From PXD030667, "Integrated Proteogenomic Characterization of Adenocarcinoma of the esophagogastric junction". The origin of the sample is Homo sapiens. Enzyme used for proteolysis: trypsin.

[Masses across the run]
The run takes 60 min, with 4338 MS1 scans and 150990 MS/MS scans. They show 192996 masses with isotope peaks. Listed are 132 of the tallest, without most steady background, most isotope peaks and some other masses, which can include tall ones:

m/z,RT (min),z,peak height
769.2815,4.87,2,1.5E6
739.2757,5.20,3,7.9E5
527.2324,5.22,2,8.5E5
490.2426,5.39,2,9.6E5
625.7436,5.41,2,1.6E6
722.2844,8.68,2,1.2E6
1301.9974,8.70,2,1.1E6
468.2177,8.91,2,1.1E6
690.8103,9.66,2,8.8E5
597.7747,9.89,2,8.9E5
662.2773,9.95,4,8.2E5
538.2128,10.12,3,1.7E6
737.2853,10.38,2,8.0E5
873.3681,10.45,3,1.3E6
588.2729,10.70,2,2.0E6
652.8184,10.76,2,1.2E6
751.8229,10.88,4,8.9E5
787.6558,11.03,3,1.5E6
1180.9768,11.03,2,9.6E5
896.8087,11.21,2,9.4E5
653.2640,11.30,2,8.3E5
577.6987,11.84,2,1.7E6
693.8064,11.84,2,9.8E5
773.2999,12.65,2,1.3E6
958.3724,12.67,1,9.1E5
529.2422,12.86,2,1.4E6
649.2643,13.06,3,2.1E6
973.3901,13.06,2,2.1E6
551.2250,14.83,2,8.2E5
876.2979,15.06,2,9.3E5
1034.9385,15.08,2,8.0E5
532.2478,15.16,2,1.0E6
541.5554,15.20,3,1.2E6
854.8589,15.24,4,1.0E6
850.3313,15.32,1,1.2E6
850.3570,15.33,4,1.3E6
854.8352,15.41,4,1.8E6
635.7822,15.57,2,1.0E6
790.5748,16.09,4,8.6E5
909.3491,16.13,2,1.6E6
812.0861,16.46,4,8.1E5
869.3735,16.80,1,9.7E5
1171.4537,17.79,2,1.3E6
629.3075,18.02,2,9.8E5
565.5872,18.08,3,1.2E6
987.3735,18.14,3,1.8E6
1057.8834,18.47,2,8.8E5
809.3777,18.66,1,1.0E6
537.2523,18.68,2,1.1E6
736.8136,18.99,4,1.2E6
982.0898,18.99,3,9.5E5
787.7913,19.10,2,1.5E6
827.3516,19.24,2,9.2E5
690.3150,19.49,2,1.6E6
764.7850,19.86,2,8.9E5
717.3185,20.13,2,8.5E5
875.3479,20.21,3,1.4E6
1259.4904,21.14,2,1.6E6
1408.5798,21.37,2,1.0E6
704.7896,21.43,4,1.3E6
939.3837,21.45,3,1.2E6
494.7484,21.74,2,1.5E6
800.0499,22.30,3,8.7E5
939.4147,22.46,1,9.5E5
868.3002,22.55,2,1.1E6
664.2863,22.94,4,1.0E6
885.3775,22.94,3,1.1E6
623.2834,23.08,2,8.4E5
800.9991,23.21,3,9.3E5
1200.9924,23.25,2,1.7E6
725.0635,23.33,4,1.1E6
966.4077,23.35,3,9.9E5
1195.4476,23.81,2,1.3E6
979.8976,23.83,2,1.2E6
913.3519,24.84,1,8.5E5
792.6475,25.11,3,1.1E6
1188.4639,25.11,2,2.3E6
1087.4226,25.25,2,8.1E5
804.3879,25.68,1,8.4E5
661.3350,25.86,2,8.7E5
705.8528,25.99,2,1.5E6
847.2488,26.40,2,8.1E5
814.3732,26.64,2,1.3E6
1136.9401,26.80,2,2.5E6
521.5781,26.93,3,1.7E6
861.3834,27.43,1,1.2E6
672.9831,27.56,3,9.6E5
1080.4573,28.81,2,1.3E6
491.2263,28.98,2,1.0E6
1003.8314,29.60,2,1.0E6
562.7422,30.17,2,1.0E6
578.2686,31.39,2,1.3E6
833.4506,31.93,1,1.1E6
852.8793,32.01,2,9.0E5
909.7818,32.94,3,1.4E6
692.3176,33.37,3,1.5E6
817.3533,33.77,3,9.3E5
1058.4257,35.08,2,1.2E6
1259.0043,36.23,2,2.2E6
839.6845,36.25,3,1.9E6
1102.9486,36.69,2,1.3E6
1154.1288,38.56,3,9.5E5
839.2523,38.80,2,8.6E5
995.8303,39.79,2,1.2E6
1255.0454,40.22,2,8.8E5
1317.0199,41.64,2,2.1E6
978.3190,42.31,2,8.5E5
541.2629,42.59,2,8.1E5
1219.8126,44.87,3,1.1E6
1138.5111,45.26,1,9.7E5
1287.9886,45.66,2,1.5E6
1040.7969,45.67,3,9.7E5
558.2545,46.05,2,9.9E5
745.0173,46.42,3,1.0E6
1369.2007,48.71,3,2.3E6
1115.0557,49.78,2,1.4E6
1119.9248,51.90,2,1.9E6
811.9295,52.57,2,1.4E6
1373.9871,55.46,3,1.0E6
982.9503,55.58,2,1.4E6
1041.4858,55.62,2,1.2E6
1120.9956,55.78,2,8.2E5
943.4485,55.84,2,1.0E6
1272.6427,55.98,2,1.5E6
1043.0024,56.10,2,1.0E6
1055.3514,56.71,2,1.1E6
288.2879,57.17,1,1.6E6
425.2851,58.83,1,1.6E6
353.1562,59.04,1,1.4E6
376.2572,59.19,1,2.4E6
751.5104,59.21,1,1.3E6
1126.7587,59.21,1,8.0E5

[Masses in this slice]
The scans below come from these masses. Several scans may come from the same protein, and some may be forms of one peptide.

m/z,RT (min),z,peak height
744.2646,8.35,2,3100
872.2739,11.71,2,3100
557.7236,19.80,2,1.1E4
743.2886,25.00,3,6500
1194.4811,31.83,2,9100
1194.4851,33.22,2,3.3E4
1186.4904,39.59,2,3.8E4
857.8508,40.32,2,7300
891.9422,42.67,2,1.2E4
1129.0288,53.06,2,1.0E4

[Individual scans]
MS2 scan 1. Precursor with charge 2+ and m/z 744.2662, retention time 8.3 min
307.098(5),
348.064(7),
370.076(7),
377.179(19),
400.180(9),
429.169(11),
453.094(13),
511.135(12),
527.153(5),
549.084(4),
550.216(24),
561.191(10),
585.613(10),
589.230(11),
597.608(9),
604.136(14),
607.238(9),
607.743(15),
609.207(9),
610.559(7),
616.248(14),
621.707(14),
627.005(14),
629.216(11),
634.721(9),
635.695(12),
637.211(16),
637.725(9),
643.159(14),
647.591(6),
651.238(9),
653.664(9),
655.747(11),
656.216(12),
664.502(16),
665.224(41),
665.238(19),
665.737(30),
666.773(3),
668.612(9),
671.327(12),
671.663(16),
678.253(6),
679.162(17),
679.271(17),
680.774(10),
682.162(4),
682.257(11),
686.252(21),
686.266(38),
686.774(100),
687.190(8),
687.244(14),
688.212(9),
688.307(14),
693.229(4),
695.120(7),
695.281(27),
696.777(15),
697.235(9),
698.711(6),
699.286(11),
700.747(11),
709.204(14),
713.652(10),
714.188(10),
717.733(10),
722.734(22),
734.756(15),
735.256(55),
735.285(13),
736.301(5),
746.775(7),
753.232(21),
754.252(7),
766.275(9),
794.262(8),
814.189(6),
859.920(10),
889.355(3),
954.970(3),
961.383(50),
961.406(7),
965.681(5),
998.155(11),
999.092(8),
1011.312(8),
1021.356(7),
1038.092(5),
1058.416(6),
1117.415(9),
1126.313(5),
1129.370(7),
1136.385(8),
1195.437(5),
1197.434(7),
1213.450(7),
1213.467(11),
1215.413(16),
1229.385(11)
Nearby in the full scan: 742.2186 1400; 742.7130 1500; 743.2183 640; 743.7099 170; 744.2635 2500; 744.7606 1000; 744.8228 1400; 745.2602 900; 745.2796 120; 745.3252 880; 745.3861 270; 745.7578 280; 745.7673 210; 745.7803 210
Peak annotations: 377.18 y(3) | 735.29 y(7) | 961.38 y(9) | 1215.41 y(11) | 665.24 y(13) 2+ | 700.75 y(14) 2+ | 527.15 b(6) | 753.23 b(8) | 616.25 y(13)-H3PO4 2+ | 656.22 y(13)-H2O 2+ | 429.17 b(6)-H3PO4 | 695.28 precursor-H3PO4 2+ | 735.26 precursor-H2O 2+ | 665.74 y(13) 2+ iso1
Call: SAGGSS(ph)PEGGEDSDR
Probability: 70%
Alternative assignments: SAGGS(ph)SPEGGEDSDR (prob. 20%)
Protein: Ran-binding protein 3 (RANBP3, Q9H6Z4)

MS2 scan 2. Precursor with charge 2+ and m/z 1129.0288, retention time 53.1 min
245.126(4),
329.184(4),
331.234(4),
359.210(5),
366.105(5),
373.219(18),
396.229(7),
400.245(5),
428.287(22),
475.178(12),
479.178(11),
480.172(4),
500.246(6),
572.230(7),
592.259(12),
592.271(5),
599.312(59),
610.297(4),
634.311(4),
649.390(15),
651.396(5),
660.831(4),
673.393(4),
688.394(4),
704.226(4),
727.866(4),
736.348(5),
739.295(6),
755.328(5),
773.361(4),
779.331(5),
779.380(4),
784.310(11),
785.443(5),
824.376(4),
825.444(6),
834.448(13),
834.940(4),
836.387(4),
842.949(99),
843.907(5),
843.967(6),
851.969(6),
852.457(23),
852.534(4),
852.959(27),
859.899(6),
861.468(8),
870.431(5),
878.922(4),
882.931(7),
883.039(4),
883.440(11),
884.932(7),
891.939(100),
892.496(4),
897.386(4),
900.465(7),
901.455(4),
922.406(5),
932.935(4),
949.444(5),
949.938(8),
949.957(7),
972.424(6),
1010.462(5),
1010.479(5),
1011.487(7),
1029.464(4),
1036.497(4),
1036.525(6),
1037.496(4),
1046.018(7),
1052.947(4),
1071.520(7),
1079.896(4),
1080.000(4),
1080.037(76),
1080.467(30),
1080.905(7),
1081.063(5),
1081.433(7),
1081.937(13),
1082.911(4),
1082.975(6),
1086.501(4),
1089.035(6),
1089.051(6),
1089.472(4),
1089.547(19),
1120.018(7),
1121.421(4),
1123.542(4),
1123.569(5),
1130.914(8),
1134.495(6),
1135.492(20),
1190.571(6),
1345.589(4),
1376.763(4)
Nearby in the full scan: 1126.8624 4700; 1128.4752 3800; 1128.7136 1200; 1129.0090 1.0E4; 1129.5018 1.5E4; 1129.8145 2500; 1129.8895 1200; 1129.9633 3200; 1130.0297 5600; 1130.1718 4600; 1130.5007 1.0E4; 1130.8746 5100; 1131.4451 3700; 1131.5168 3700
Peak annotations: 373.22 y(3) | 599.31 y(5) | 922.41 y(7) | 1134.50 y(9) | 891.94 y(15) 2+ | 949.44 y(16) 2+ | 245.13 b(2) | 475.18 b(4) | 572.23 b(5) | 784.31 b(7) | 897.39 b(8) | 1010.48 b(9) | 1123.57 b(10) | 1036.53 y(9)-H3PO4 | 688.39 y(12)-H3PO4 2+ | 842.95 y(15)-H3PO4 2+ | 882.93 y(15)-H2O 2+ | 900.47 y(16)-H3PO4 2+ | 1080.04 precursor-H3PO4 2+ | 1120.02 precursor-H2O 2+ | 649.39 internal PPDLLI | 883.44 y(15)-H2O 2+ iso1 | 949.94 y(16) 2+ iso1
Call: PFDDPPDLLIPDRS(ph)PEPTR
Probability: 99%
Alternative assignments: none
Protein: Peptidyl-prolyl cis-trans isomerase-like 4 (PPIL4, Q8WUA2)

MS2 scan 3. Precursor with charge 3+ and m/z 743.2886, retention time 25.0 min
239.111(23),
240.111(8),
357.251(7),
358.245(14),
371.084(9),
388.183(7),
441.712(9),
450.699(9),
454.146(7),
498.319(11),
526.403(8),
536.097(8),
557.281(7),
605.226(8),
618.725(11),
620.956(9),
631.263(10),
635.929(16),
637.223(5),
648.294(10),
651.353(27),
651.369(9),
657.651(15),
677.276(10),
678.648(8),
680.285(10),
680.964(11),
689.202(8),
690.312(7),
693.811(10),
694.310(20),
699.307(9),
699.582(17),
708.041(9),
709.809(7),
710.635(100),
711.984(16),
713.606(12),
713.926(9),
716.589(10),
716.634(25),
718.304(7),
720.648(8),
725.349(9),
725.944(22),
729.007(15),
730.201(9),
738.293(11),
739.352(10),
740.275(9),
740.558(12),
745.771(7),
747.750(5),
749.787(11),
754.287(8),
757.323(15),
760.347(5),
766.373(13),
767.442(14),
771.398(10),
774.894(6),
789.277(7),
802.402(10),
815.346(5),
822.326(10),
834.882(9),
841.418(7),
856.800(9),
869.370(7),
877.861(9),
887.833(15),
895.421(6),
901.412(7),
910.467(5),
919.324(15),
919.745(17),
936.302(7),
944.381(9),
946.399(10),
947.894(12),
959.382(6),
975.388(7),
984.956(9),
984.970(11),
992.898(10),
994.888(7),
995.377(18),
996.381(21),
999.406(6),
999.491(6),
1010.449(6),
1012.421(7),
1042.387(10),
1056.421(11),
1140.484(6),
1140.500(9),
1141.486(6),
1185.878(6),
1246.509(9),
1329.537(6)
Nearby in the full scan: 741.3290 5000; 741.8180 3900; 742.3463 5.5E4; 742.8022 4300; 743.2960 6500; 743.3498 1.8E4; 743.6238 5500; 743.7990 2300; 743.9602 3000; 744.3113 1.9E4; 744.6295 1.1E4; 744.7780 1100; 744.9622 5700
Peak annotations: 357.25 y(3) | 651.35 y(5) | 766.37 y(6) | 895.42 y(7) | 1010.45 y(8) | 995.38 y(15) 2+ | 239.11 b(2) | 789.28 b(12) 2+ | 936.30 b(14) 2+ | 690.31 y(11)-NH3 2+ | 877.86 y(14)-H3PO4 2+ | 946.40 y(15)-H3PO4 2+ | 605.23 b(5)-H3PO4 | 740.28 b(12)-H3PO4 2+ | 710.64 precursor-H3PO4 3+
Call: THHC(cam)S(ph)EEKEDEDYMPIK
Probability: 98%
Alternative assignments: none
Protein: Peptidyl-prolyl cis-trans isomerase-like 4 (PPIL4, Q8WUA2)

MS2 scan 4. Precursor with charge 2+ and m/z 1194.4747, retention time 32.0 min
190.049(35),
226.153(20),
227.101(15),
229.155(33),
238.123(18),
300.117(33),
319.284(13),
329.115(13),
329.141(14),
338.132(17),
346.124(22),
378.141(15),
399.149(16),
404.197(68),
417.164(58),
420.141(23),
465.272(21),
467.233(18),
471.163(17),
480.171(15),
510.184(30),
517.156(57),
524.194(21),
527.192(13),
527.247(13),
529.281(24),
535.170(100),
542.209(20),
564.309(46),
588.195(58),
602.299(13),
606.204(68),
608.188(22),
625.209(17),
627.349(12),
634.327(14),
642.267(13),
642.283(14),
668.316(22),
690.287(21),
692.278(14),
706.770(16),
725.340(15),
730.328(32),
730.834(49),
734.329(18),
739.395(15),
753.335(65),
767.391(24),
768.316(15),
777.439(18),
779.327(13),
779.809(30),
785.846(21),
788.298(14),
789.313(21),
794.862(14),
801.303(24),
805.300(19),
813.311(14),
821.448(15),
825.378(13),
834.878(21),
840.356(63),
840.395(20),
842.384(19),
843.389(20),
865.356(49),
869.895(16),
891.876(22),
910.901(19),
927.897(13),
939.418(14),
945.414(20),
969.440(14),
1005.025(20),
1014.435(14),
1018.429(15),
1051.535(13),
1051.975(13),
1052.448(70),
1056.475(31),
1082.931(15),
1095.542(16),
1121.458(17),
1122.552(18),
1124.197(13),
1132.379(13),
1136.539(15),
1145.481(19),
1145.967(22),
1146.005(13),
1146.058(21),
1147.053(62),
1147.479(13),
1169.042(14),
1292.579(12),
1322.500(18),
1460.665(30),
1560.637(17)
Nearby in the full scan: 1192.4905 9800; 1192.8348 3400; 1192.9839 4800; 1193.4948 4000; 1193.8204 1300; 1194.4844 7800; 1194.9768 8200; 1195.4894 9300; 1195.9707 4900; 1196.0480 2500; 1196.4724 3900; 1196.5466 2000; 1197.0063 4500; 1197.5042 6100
Peak annotations: 404.20 y(3) | 753.34 y(6) | 840.36 y(7) | 1052.45 y(9) | 779.33 y(14) 2+ | 891.88 y(16) 2+ | 420.14 b(3) | 535.17 b(4) | 606.20 b(5) | 1121.46 y(10)-H3PO4 | 730.33 y(14)-H3PO4 2+ | 517.16 b(4)-H2O | 542.21 b(5)-CH4SO | 588.20 b(5)-H2O | 813.31 b(7)-H2O | 1145.48 precursor-H3PO4 2+ | 300.12 internal PDS | 346.12 internal ETD | 417.16 internal ETDA | 564.31 internal PQPGLA | 730.83 y(14)-H3PO4 2+ iso1
Call: (ac)-M(ox)ETDAPQPGLAS(ph)PDSPHDPC(cam)K
Probability: 90%
Alternative assignments: none
Protein: RNA-binding protein Musashi homolog 1 (MSI1, O43347)

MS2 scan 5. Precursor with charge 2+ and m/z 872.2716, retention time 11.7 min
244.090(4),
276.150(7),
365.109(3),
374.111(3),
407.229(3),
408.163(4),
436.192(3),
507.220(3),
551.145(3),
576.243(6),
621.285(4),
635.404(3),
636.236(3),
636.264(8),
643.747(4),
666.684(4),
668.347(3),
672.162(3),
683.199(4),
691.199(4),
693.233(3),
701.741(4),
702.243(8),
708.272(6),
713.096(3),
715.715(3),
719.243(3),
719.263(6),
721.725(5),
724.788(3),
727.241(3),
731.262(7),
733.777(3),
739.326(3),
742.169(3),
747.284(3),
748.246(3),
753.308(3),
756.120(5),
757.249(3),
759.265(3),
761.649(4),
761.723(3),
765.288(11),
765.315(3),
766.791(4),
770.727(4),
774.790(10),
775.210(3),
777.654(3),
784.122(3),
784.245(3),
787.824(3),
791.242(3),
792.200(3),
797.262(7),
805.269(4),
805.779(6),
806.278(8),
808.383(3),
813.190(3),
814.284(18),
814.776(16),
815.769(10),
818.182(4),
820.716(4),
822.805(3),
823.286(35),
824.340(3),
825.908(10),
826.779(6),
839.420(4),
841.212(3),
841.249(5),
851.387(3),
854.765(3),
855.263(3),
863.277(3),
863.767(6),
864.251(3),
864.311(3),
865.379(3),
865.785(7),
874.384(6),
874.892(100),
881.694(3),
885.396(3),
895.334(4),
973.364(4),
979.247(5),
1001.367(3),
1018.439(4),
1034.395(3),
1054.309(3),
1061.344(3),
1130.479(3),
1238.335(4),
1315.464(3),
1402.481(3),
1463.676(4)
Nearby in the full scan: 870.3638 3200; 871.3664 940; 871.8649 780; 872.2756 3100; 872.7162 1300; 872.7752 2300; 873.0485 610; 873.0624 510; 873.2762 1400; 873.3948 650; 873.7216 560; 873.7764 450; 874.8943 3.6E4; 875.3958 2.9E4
Peak annotations: 276.15 y(2) | 436.19 y(3) | 507.22 y(4) | 636.26 y(5) | 765.32 y(6) | 1061.34 y(8) | 244.09 b(2) | 683.20 b(6) | 979.25 b(8) | 747.28 y(6)-H2O | 1034.40 y(9)-H3PO4 | 1315.46 y(11)-H3PO4 | 1402.48 y(12)-H3PO4 | 701.74 y(12)-H3PO4 2+ | 823.29 precursor-H3PO4 2+ | 863.28 precursor-H2O 2+ | 863.77 precursor-NH3 2+ | 702.24 y(12)-H3PO4 2+ iso1
Call: NESS(ph)NAS(ph)EEEAC(cam)EK
Probability: 55%
Alternative assignments: NES(ph)SNAS(ph)EEEAC(cam)EK (prob. 40%)
Protein: Ran-binding protein 3 (RANBP3, Q9H6Z4)

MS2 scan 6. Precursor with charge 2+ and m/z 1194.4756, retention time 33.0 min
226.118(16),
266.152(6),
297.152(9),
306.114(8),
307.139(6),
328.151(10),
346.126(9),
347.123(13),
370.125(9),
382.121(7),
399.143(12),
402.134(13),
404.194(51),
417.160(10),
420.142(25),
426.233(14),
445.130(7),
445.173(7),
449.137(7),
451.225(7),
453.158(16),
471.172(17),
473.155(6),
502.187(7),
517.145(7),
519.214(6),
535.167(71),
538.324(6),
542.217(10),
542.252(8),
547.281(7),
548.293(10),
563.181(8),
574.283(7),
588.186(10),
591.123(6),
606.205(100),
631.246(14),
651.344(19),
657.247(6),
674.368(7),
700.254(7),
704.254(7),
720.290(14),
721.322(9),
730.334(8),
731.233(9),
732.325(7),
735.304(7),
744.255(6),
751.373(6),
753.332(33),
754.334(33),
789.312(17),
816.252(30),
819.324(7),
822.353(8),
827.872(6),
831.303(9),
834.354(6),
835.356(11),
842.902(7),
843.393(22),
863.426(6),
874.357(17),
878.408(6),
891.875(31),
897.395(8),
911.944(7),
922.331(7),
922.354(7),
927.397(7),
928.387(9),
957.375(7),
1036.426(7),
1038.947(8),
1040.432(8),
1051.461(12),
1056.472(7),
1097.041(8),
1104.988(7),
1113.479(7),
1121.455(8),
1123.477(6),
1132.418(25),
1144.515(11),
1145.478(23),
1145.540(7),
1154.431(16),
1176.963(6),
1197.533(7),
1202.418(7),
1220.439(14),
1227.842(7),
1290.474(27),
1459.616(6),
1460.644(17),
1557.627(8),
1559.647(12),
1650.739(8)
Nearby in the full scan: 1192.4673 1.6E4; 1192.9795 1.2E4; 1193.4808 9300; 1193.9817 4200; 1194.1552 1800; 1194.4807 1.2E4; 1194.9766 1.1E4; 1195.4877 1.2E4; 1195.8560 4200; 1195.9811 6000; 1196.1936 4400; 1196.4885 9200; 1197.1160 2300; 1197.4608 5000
The same precursor as scan 4. A modification may sit on another residue here, which would move the fragments between the two sites. The peaks in common include that scan's b(3), b(4), b(5), y(3), y(6) and y(16) 2+.
Peak annotations: 307.14 y(2) | 404.19 y(3) | 519.21 y(4) | 753.33 y(6) | 1132.42 y(9) | 1290.47 y(11) | 1557.63 y(14) | 891.88 y(16) 2+ | 927.40 y(17) 2+ | 420.14 b(3) | 535.17 b(4) | 606.21 b(5) | 831.30 b(7) | 502.19 y(4)-NH3 | 822.35 y(7)-H3PO4 | 1121.46 y(10)-H3PO4 | 1202.42 y(10)-NH3 | 730.33 y(14)-H3PO4 2+ | 834.35 y(15)-H2O 2+ | 842.90 y(16)-H3PO4 2+ | 878.41 y(17)-H3PO4 2+ | 402.13 b(3)-H2O | 471.17 b(4)-CH4SO | 588.19 b(5)-H2O | 1145.48 precursor-H3PO4 2+ | 226.12 internal PQ | 297.15 internal APQ | 417.16 internal ETDA | 426.23 internal PGLAS | 517.15 internal DS(ph)PH
Call: (ac)-M(ox)ETDAPQPGLASPDS(ph)PHDPC(cam)K
Probability: 99%
Alternative assignments: none
Protein: RNA-binding protein Musashi homolog 1 (MSI1, O43347)

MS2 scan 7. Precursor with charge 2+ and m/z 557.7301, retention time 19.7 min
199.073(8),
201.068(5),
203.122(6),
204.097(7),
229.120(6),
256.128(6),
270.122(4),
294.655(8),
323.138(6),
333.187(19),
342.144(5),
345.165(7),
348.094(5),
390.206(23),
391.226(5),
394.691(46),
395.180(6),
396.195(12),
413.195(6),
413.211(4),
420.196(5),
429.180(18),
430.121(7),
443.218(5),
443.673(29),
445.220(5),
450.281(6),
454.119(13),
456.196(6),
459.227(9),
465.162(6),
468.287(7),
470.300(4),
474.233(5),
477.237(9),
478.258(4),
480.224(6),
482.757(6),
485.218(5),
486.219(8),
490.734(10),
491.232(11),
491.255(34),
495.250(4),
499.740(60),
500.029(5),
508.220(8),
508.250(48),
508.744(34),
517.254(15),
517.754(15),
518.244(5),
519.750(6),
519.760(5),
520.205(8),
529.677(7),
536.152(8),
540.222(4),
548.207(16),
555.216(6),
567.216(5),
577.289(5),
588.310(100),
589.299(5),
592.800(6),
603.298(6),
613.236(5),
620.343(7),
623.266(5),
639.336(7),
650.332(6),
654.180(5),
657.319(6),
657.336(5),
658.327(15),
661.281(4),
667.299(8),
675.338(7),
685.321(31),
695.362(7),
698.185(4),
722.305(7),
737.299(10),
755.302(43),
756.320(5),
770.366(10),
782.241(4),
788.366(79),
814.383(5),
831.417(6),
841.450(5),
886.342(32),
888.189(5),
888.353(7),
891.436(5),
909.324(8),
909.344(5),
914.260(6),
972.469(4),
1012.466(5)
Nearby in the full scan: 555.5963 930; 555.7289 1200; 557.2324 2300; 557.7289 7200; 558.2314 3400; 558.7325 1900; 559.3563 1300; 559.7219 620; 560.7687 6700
Peak annotations: 333.19 y(3) | 390.21 y(4) | 491.26 y(5) | 588.31 y(6) | 294.66 y(6) 2+ | 755.30 y(7) | 886.34 y(8) | 443.67 y(8) 2+ | 229.12 b(2) | 474.23 y(5)-NH3 | 657.34 y(7)-H3PO4 | 737.30 y(7)-H2O | 788.37 y(8)-H3PO4 | 394.69 y(8)-H3PO4 2+ | 342.14 b(3)-H2O | 429.18 b(4)-H3PO4 | 508.74 precursor-H3PO4 2+ | 256.13 internal PTG
Call: EVMS(ph)PTGSAR
Probability: 99%
Alternative assignments: none
Protein: RNA-binding protein Musashi homolog 1 (MSI1, O43347)

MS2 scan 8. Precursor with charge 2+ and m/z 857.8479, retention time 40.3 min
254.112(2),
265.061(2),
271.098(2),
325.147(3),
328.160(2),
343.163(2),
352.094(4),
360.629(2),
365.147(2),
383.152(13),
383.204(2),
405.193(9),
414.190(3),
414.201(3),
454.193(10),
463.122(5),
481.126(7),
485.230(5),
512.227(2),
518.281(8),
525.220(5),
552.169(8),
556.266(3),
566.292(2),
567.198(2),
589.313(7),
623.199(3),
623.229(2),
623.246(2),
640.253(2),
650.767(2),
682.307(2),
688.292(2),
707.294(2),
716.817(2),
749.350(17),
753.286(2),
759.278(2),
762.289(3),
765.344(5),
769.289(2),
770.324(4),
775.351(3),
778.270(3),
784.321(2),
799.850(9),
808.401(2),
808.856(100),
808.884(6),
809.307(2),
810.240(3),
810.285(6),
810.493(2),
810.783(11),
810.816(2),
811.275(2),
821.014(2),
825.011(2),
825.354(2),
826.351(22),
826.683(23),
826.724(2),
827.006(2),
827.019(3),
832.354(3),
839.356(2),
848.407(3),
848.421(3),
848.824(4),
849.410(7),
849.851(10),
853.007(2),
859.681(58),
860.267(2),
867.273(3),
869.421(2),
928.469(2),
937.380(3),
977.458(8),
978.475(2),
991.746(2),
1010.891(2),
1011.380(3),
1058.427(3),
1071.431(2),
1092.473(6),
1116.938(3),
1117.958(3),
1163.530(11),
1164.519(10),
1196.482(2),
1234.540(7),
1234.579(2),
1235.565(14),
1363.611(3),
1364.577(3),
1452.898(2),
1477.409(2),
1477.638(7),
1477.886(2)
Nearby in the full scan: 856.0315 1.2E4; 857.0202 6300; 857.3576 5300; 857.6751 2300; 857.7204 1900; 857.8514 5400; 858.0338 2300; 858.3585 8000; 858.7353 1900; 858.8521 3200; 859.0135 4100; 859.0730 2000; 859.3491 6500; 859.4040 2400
Peak annotations: 405.19 y(3) | 518.28 y(4) | 589.31 y(5) | 749.35 y(6) | 848.42 y(7) | 977.46 y(8) | 1092.47 y(9) | 1163.53 y(10) | 1234.58 y(11) | 1363.61 y(12) | 682.31 y(12) 2+ | 352.09 b(3) | 481.13 b(4) | 552.17 b(5) | 623.20 b(6) | 867.27 b(8) | 716.82 y(13)-H3PO4 2+ | 765.34 y(14)-H3PO4 2+ | 254.11 b(3)-H3PO4 | 383.15 b(4)-H3PO4 | 463.12 b(4)-H2O | 454.19 b(5)-H3PO4 | 525.22 b(6)-H3PO4 | 640.25 b(7)-H3PO4 | 769.29 b(8)-H3PO4 | 808.86 precursor-H3PO4 2+
Call: SPS(ph)EAADEVC(cam)ALEEK
Probability: 60%
Alternative assignments: S(ph)PSEAADEVC(cam)ALEEK (prob. 35%)
Protein: Ran-binding protein 3 (RANBP3, Q9H6Z4)

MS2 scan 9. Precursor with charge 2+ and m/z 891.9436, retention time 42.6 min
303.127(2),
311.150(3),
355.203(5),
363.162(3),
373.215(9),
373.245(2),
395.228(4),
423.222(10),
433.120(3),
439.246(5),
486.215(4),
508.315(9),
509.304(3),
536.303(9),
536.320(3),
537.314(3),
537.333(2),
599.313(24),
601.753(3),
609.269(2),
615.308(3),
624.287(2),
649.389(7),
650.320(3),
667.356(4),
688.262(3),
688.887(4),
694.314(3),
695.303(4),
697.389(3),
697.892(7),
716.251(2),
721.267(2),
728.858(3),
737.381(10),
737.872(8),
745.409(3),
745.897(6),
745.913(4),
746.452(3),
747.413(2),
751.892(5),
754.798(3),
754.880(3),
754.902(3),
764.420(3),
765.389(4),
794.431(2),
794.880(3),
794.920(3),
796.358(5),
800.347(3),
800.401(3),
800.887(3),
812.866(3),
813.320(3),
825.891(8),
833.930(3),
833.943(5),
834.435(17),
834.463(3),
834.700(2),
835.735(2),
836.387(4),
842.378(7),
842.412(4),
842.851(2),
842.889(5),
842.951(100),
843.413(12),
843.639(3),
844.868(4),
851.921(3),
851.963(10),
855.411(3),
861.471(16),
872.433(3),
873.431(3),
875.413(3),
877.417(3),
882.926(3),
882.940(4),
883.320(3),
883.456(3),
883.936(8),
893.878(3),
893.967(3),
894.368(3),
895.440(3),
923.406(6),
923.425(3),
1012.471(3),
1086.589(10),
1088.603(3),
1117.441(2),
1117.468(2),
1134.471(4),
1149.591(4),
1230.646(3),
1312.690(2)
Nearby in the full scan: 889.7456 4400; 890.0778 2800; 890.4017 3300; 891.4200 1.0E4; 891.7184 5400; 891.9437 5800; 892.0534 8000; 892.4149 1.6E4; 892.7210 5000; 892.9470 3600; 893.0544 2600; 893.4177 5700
Against scan 2, this peptide measures about 474.17 Da lighter. Recurring here: scan 2's y(3) and y(5). Moved by the same mass: scan 2's b(8) to 423.22 (b(4) here), b(9) to 536.30 (b(5) here), b(10) to 649.39 (b(6) here).
Peak annotations: 373.22 y(3) | 599.31 y(5) | 624.29 y(10) 2+ | 737.38 y(12) 2+ | 794.88 y(13) 2+ | 843.41 y(14) 2+ | 423.22 b(4) | 536.30 b(5) | 649.39 b(6) | 746.45 b(7) | 861.47 b(8) | 355.20 y(3)-H2O | 1117.47 y(9)-NH3 | 1149.59 y(10)-H3PO4 | 728.86 y(12)-NH3 2+ | 745.90 y(13)-H3PO4 2+ | 794.43 y(14)-H3PO4 2+ | 1086.59 b(10)-H3PO4 | 1312.69 b(12)-H3PO4 | 395.23 a(4) | 508.32 a(5) | 842.95 precursor-H3PO4 2+ | 882.94 precursor-H2O 2+
Call: PPDLLIPDRS(ph)PEPTR
Probability: 99%
Alternative assignments: none
Protein: Peptidyl-prolyl cis-trans isomerase-like 4 (PPIL4, Q8WUA2)

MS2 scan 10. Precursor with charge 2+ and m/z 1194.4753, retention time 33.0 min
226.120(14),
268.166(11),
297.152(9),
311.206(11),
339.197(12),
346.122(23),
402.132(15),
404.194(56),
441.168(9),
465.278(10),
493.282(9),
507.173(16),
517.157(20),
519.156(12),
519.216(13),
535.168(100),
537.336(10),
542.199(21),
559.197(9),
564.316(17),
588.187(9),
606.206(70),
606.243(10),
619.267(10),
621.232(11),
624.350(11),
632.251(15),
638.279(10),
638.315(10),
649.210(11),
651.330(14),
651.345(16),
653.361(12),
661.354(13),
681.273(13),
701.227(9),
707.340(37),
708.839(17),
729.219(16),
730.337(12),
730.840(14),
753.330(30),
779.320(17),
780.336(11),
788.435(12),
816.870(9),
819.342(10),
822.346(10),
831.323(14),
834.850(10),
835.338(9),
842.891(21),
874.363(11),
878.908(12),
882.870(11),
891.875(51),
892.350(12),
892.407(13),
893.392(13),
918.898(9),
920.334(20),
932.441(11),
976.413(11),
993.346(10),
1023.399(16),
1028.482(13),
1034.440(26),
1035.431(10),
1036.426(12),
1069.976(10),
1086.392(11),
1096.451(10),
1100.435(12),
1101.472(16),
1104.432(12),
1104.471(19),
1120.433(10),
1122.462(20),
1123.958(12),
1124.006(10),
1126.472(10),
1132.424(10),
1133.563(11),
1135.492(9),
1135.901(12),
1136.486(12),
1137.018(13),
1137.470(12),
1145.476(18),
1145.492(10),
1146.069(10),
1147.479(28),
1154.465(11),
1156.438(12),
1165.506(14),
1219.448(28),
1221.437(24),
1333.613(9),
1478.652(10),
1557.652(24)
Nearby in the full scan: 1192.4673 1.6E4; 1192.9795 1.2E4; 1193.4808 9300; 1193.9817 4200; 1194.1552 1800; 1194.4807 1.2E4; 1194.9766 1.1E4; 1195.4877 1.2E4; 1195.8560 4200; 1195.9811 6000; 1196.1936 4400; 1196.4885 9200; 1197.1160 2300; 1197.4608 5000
Same precursor as scan 6 and at about the same time. The peaks in common include that scan's b(4), b(5), y(3), y(4), y(6), y(9), y(14) and y(16) 2+.
Peak annotations: 404.19 y(3) | 519.22 y(4) | 753.33 y(6) | 920.33 y(7) | 1132.42 y(9) | 1219.45 y(10) | 1557.65 y(14) | 779.32 y(14) 2+ | 891.88 y(16) 2+ | 1035.43 y(19) 2+ | 535.17 b(4) | 606.21 b(5) | 831.32 b(7) | 638.28 y(5)-H2O | 822.35 y(7)-H3PO4 | 1034.44 y(9)-H3PO4 | 730.34 y(14)-H3PO4 2+ | 842.89 y(16)-H3PO4 2+ | 882.87 y(16)-H2O 2+ | 402.13 b(3)-H2O | 517.16 b(4)-H2O | 588.19 b(5)-H2O | 507.17 a(4) | 1145.49 precursor-H3PO4 2+ | 268.17 internal PGL | 297.15 internal APQ | 346.12 internal ETD | 564.32 internal PQPGLA | 729.22 internal PDS(ph)PHD | 730.84 y(14)-H3PO4 2+ iso1
Call: (ac)-M(ox)ETDAPQPGLASPDS(ph)PHDPC(cam)K
Probability: 99%
Alternative assignments: none
Protein: RNA-binding protein Musashi homolog 1 (MSI1, O43347)

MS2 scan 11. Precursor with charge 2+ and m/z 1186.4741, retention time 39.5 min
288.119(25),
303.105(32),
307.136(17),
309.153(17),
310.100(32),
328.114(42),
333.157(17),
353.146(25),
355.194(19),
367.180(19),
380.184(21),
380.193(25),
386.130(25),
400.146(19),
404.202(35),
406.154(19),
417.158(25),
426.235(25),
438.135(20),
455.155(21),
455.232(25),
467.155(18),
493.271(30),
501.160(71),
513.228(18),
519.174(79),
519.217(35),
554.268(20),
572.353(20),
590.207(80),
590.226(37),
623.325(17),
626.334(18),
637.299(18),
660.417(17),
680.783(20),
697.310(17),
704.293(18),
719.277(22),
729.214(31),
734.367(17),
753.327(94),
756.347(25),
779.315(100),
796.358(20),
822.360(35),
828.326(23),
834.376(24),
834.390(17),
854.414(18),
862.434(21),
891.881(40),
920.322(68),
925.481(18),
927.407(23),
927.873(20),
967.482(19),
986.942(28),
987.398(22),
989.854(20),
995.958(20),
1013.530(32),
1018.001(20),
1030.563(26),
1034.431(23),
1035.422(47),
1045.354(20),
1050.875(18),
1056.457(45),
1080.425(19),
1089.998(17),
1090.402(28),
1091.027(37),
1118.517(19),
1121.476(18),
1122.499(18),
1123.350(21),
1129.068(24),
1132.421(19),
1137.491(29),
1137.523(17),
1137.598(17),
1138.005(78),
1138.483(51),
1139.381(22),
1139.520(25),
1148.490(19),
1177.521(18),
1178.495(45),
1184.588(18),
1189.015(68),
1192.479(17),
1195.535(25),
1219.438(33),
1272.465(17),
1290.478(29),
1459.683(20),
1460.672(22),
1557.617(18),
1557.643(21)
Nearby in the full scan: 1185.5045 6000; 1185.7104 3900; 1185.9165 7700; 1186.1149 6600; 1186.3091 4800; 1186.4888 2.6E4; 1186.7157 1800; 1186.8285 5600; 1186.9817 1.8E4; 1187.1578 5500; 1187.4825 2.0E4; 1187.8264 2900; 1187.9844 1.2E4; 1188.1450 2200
Relative to scan 4, the neutral mass is about 16.00 Da lighter. Recurring here: scan 4's y(3), y(6), y(14) 2+ and y(16) 2+. Shifted by that mass: that scan's b(4) to 519.17, b(5) to 590.21.
Peak annotations: 404.20 y(3) | 519.22 y(4) | 753.33 y(6) | 920.32 y(7) | 1132.42 y(9) | 1219.44 y(10) | 1290.48 y(11) | 1557.64 y(14) | 779.32 y(14) 2+ | 891.88 y(16) 2+ | 927.41 y(17) 2+ | 1035.42 y(19) 2+ | 303.11 b(2) | 519.17 b(4) | 590.21 b(5) | 822.36 y(7)-H3PO4 | 1034.43 y(9)-H3PO4 | 1121.48 y(10)-H3PO4 | 1272.47 y(11)-H2O | 1459.68 y(14)-H3PO4 | 386.13 b(3)-H2O | 501.16 b(4)-H2O | 1137.49 precursor-H3PO4 2+ | 288.12 internal TDA | 380.19 internal PQPG | 417.16 internal ETDA | 426.24 internal PGLAS | 493.27 internal PQPGL
Call: (ac)-METDAPQPGLASPDS(ph)PHDPC(cam)K
Probability: 99%
Alternative assignments: none
Protein: RNA-binding protein Musashi homolog 1 (MSI1, O43347)

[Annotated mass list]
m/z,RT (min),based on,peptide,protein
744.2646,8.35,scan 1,SAGGSS(ph)PEGGEDSDR (site uncertain),RANBP3
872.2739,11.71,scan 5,NESS(ph)NAS(ph)EEEAC(cam)EK (site uncertain),RANBP3
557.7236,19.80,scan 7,EVMS(ph)PTGSAR,MSI1
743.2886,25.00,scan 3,THHC(cam)S(ph)EEKEDEDYMPIK,PPIL4
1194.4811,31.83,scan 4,(ac)-M(ox)ETDAPQPGLAS(ph)PDSPHDPC(cam)K,MSI1
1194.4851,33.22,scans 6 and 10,(ac)-M(ox)ETDAPQPGLASPDS(ph)PHDPC(cam)K,MSI1
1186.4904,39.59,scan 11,(ac)-METDAPQPGLASPDS(ph)PHDPC(cam)K,MSI1
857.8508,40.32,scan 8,SPS(ph)EAADEVC(cam)ALEEK (site uncertain),RANBP3
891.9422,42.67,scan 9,PPDLLIPDRS(ph)PEPTR,PPIL4
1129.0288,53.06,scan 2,PFDDPPDLLIPDRS(ph)PEPTR,PPIL4

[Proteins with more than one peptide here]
- Scans 1, 5 and 8: 3 peptides of Ran-binding protein 3 (RANBP3, Q9H6Z4). These scans cover residues 96-110, 219-233 and 238-251 of its 567 residues.
- Scans 2, 3 and 9: 3 peptides of Peptidyl-prolyl cis-trans isomerase-like 4 (PPIL4, Q8WUA2). These scans cover residues 165-183 and 389-405 of its 492 residues.
- Scans 4, 6, 7, 10 and 11: 2 peptides of RNA-binding protein Musashi homolog 1 (MSI1, O43347). These scans cover residues 1-21 and 188-197 of its 362 residues.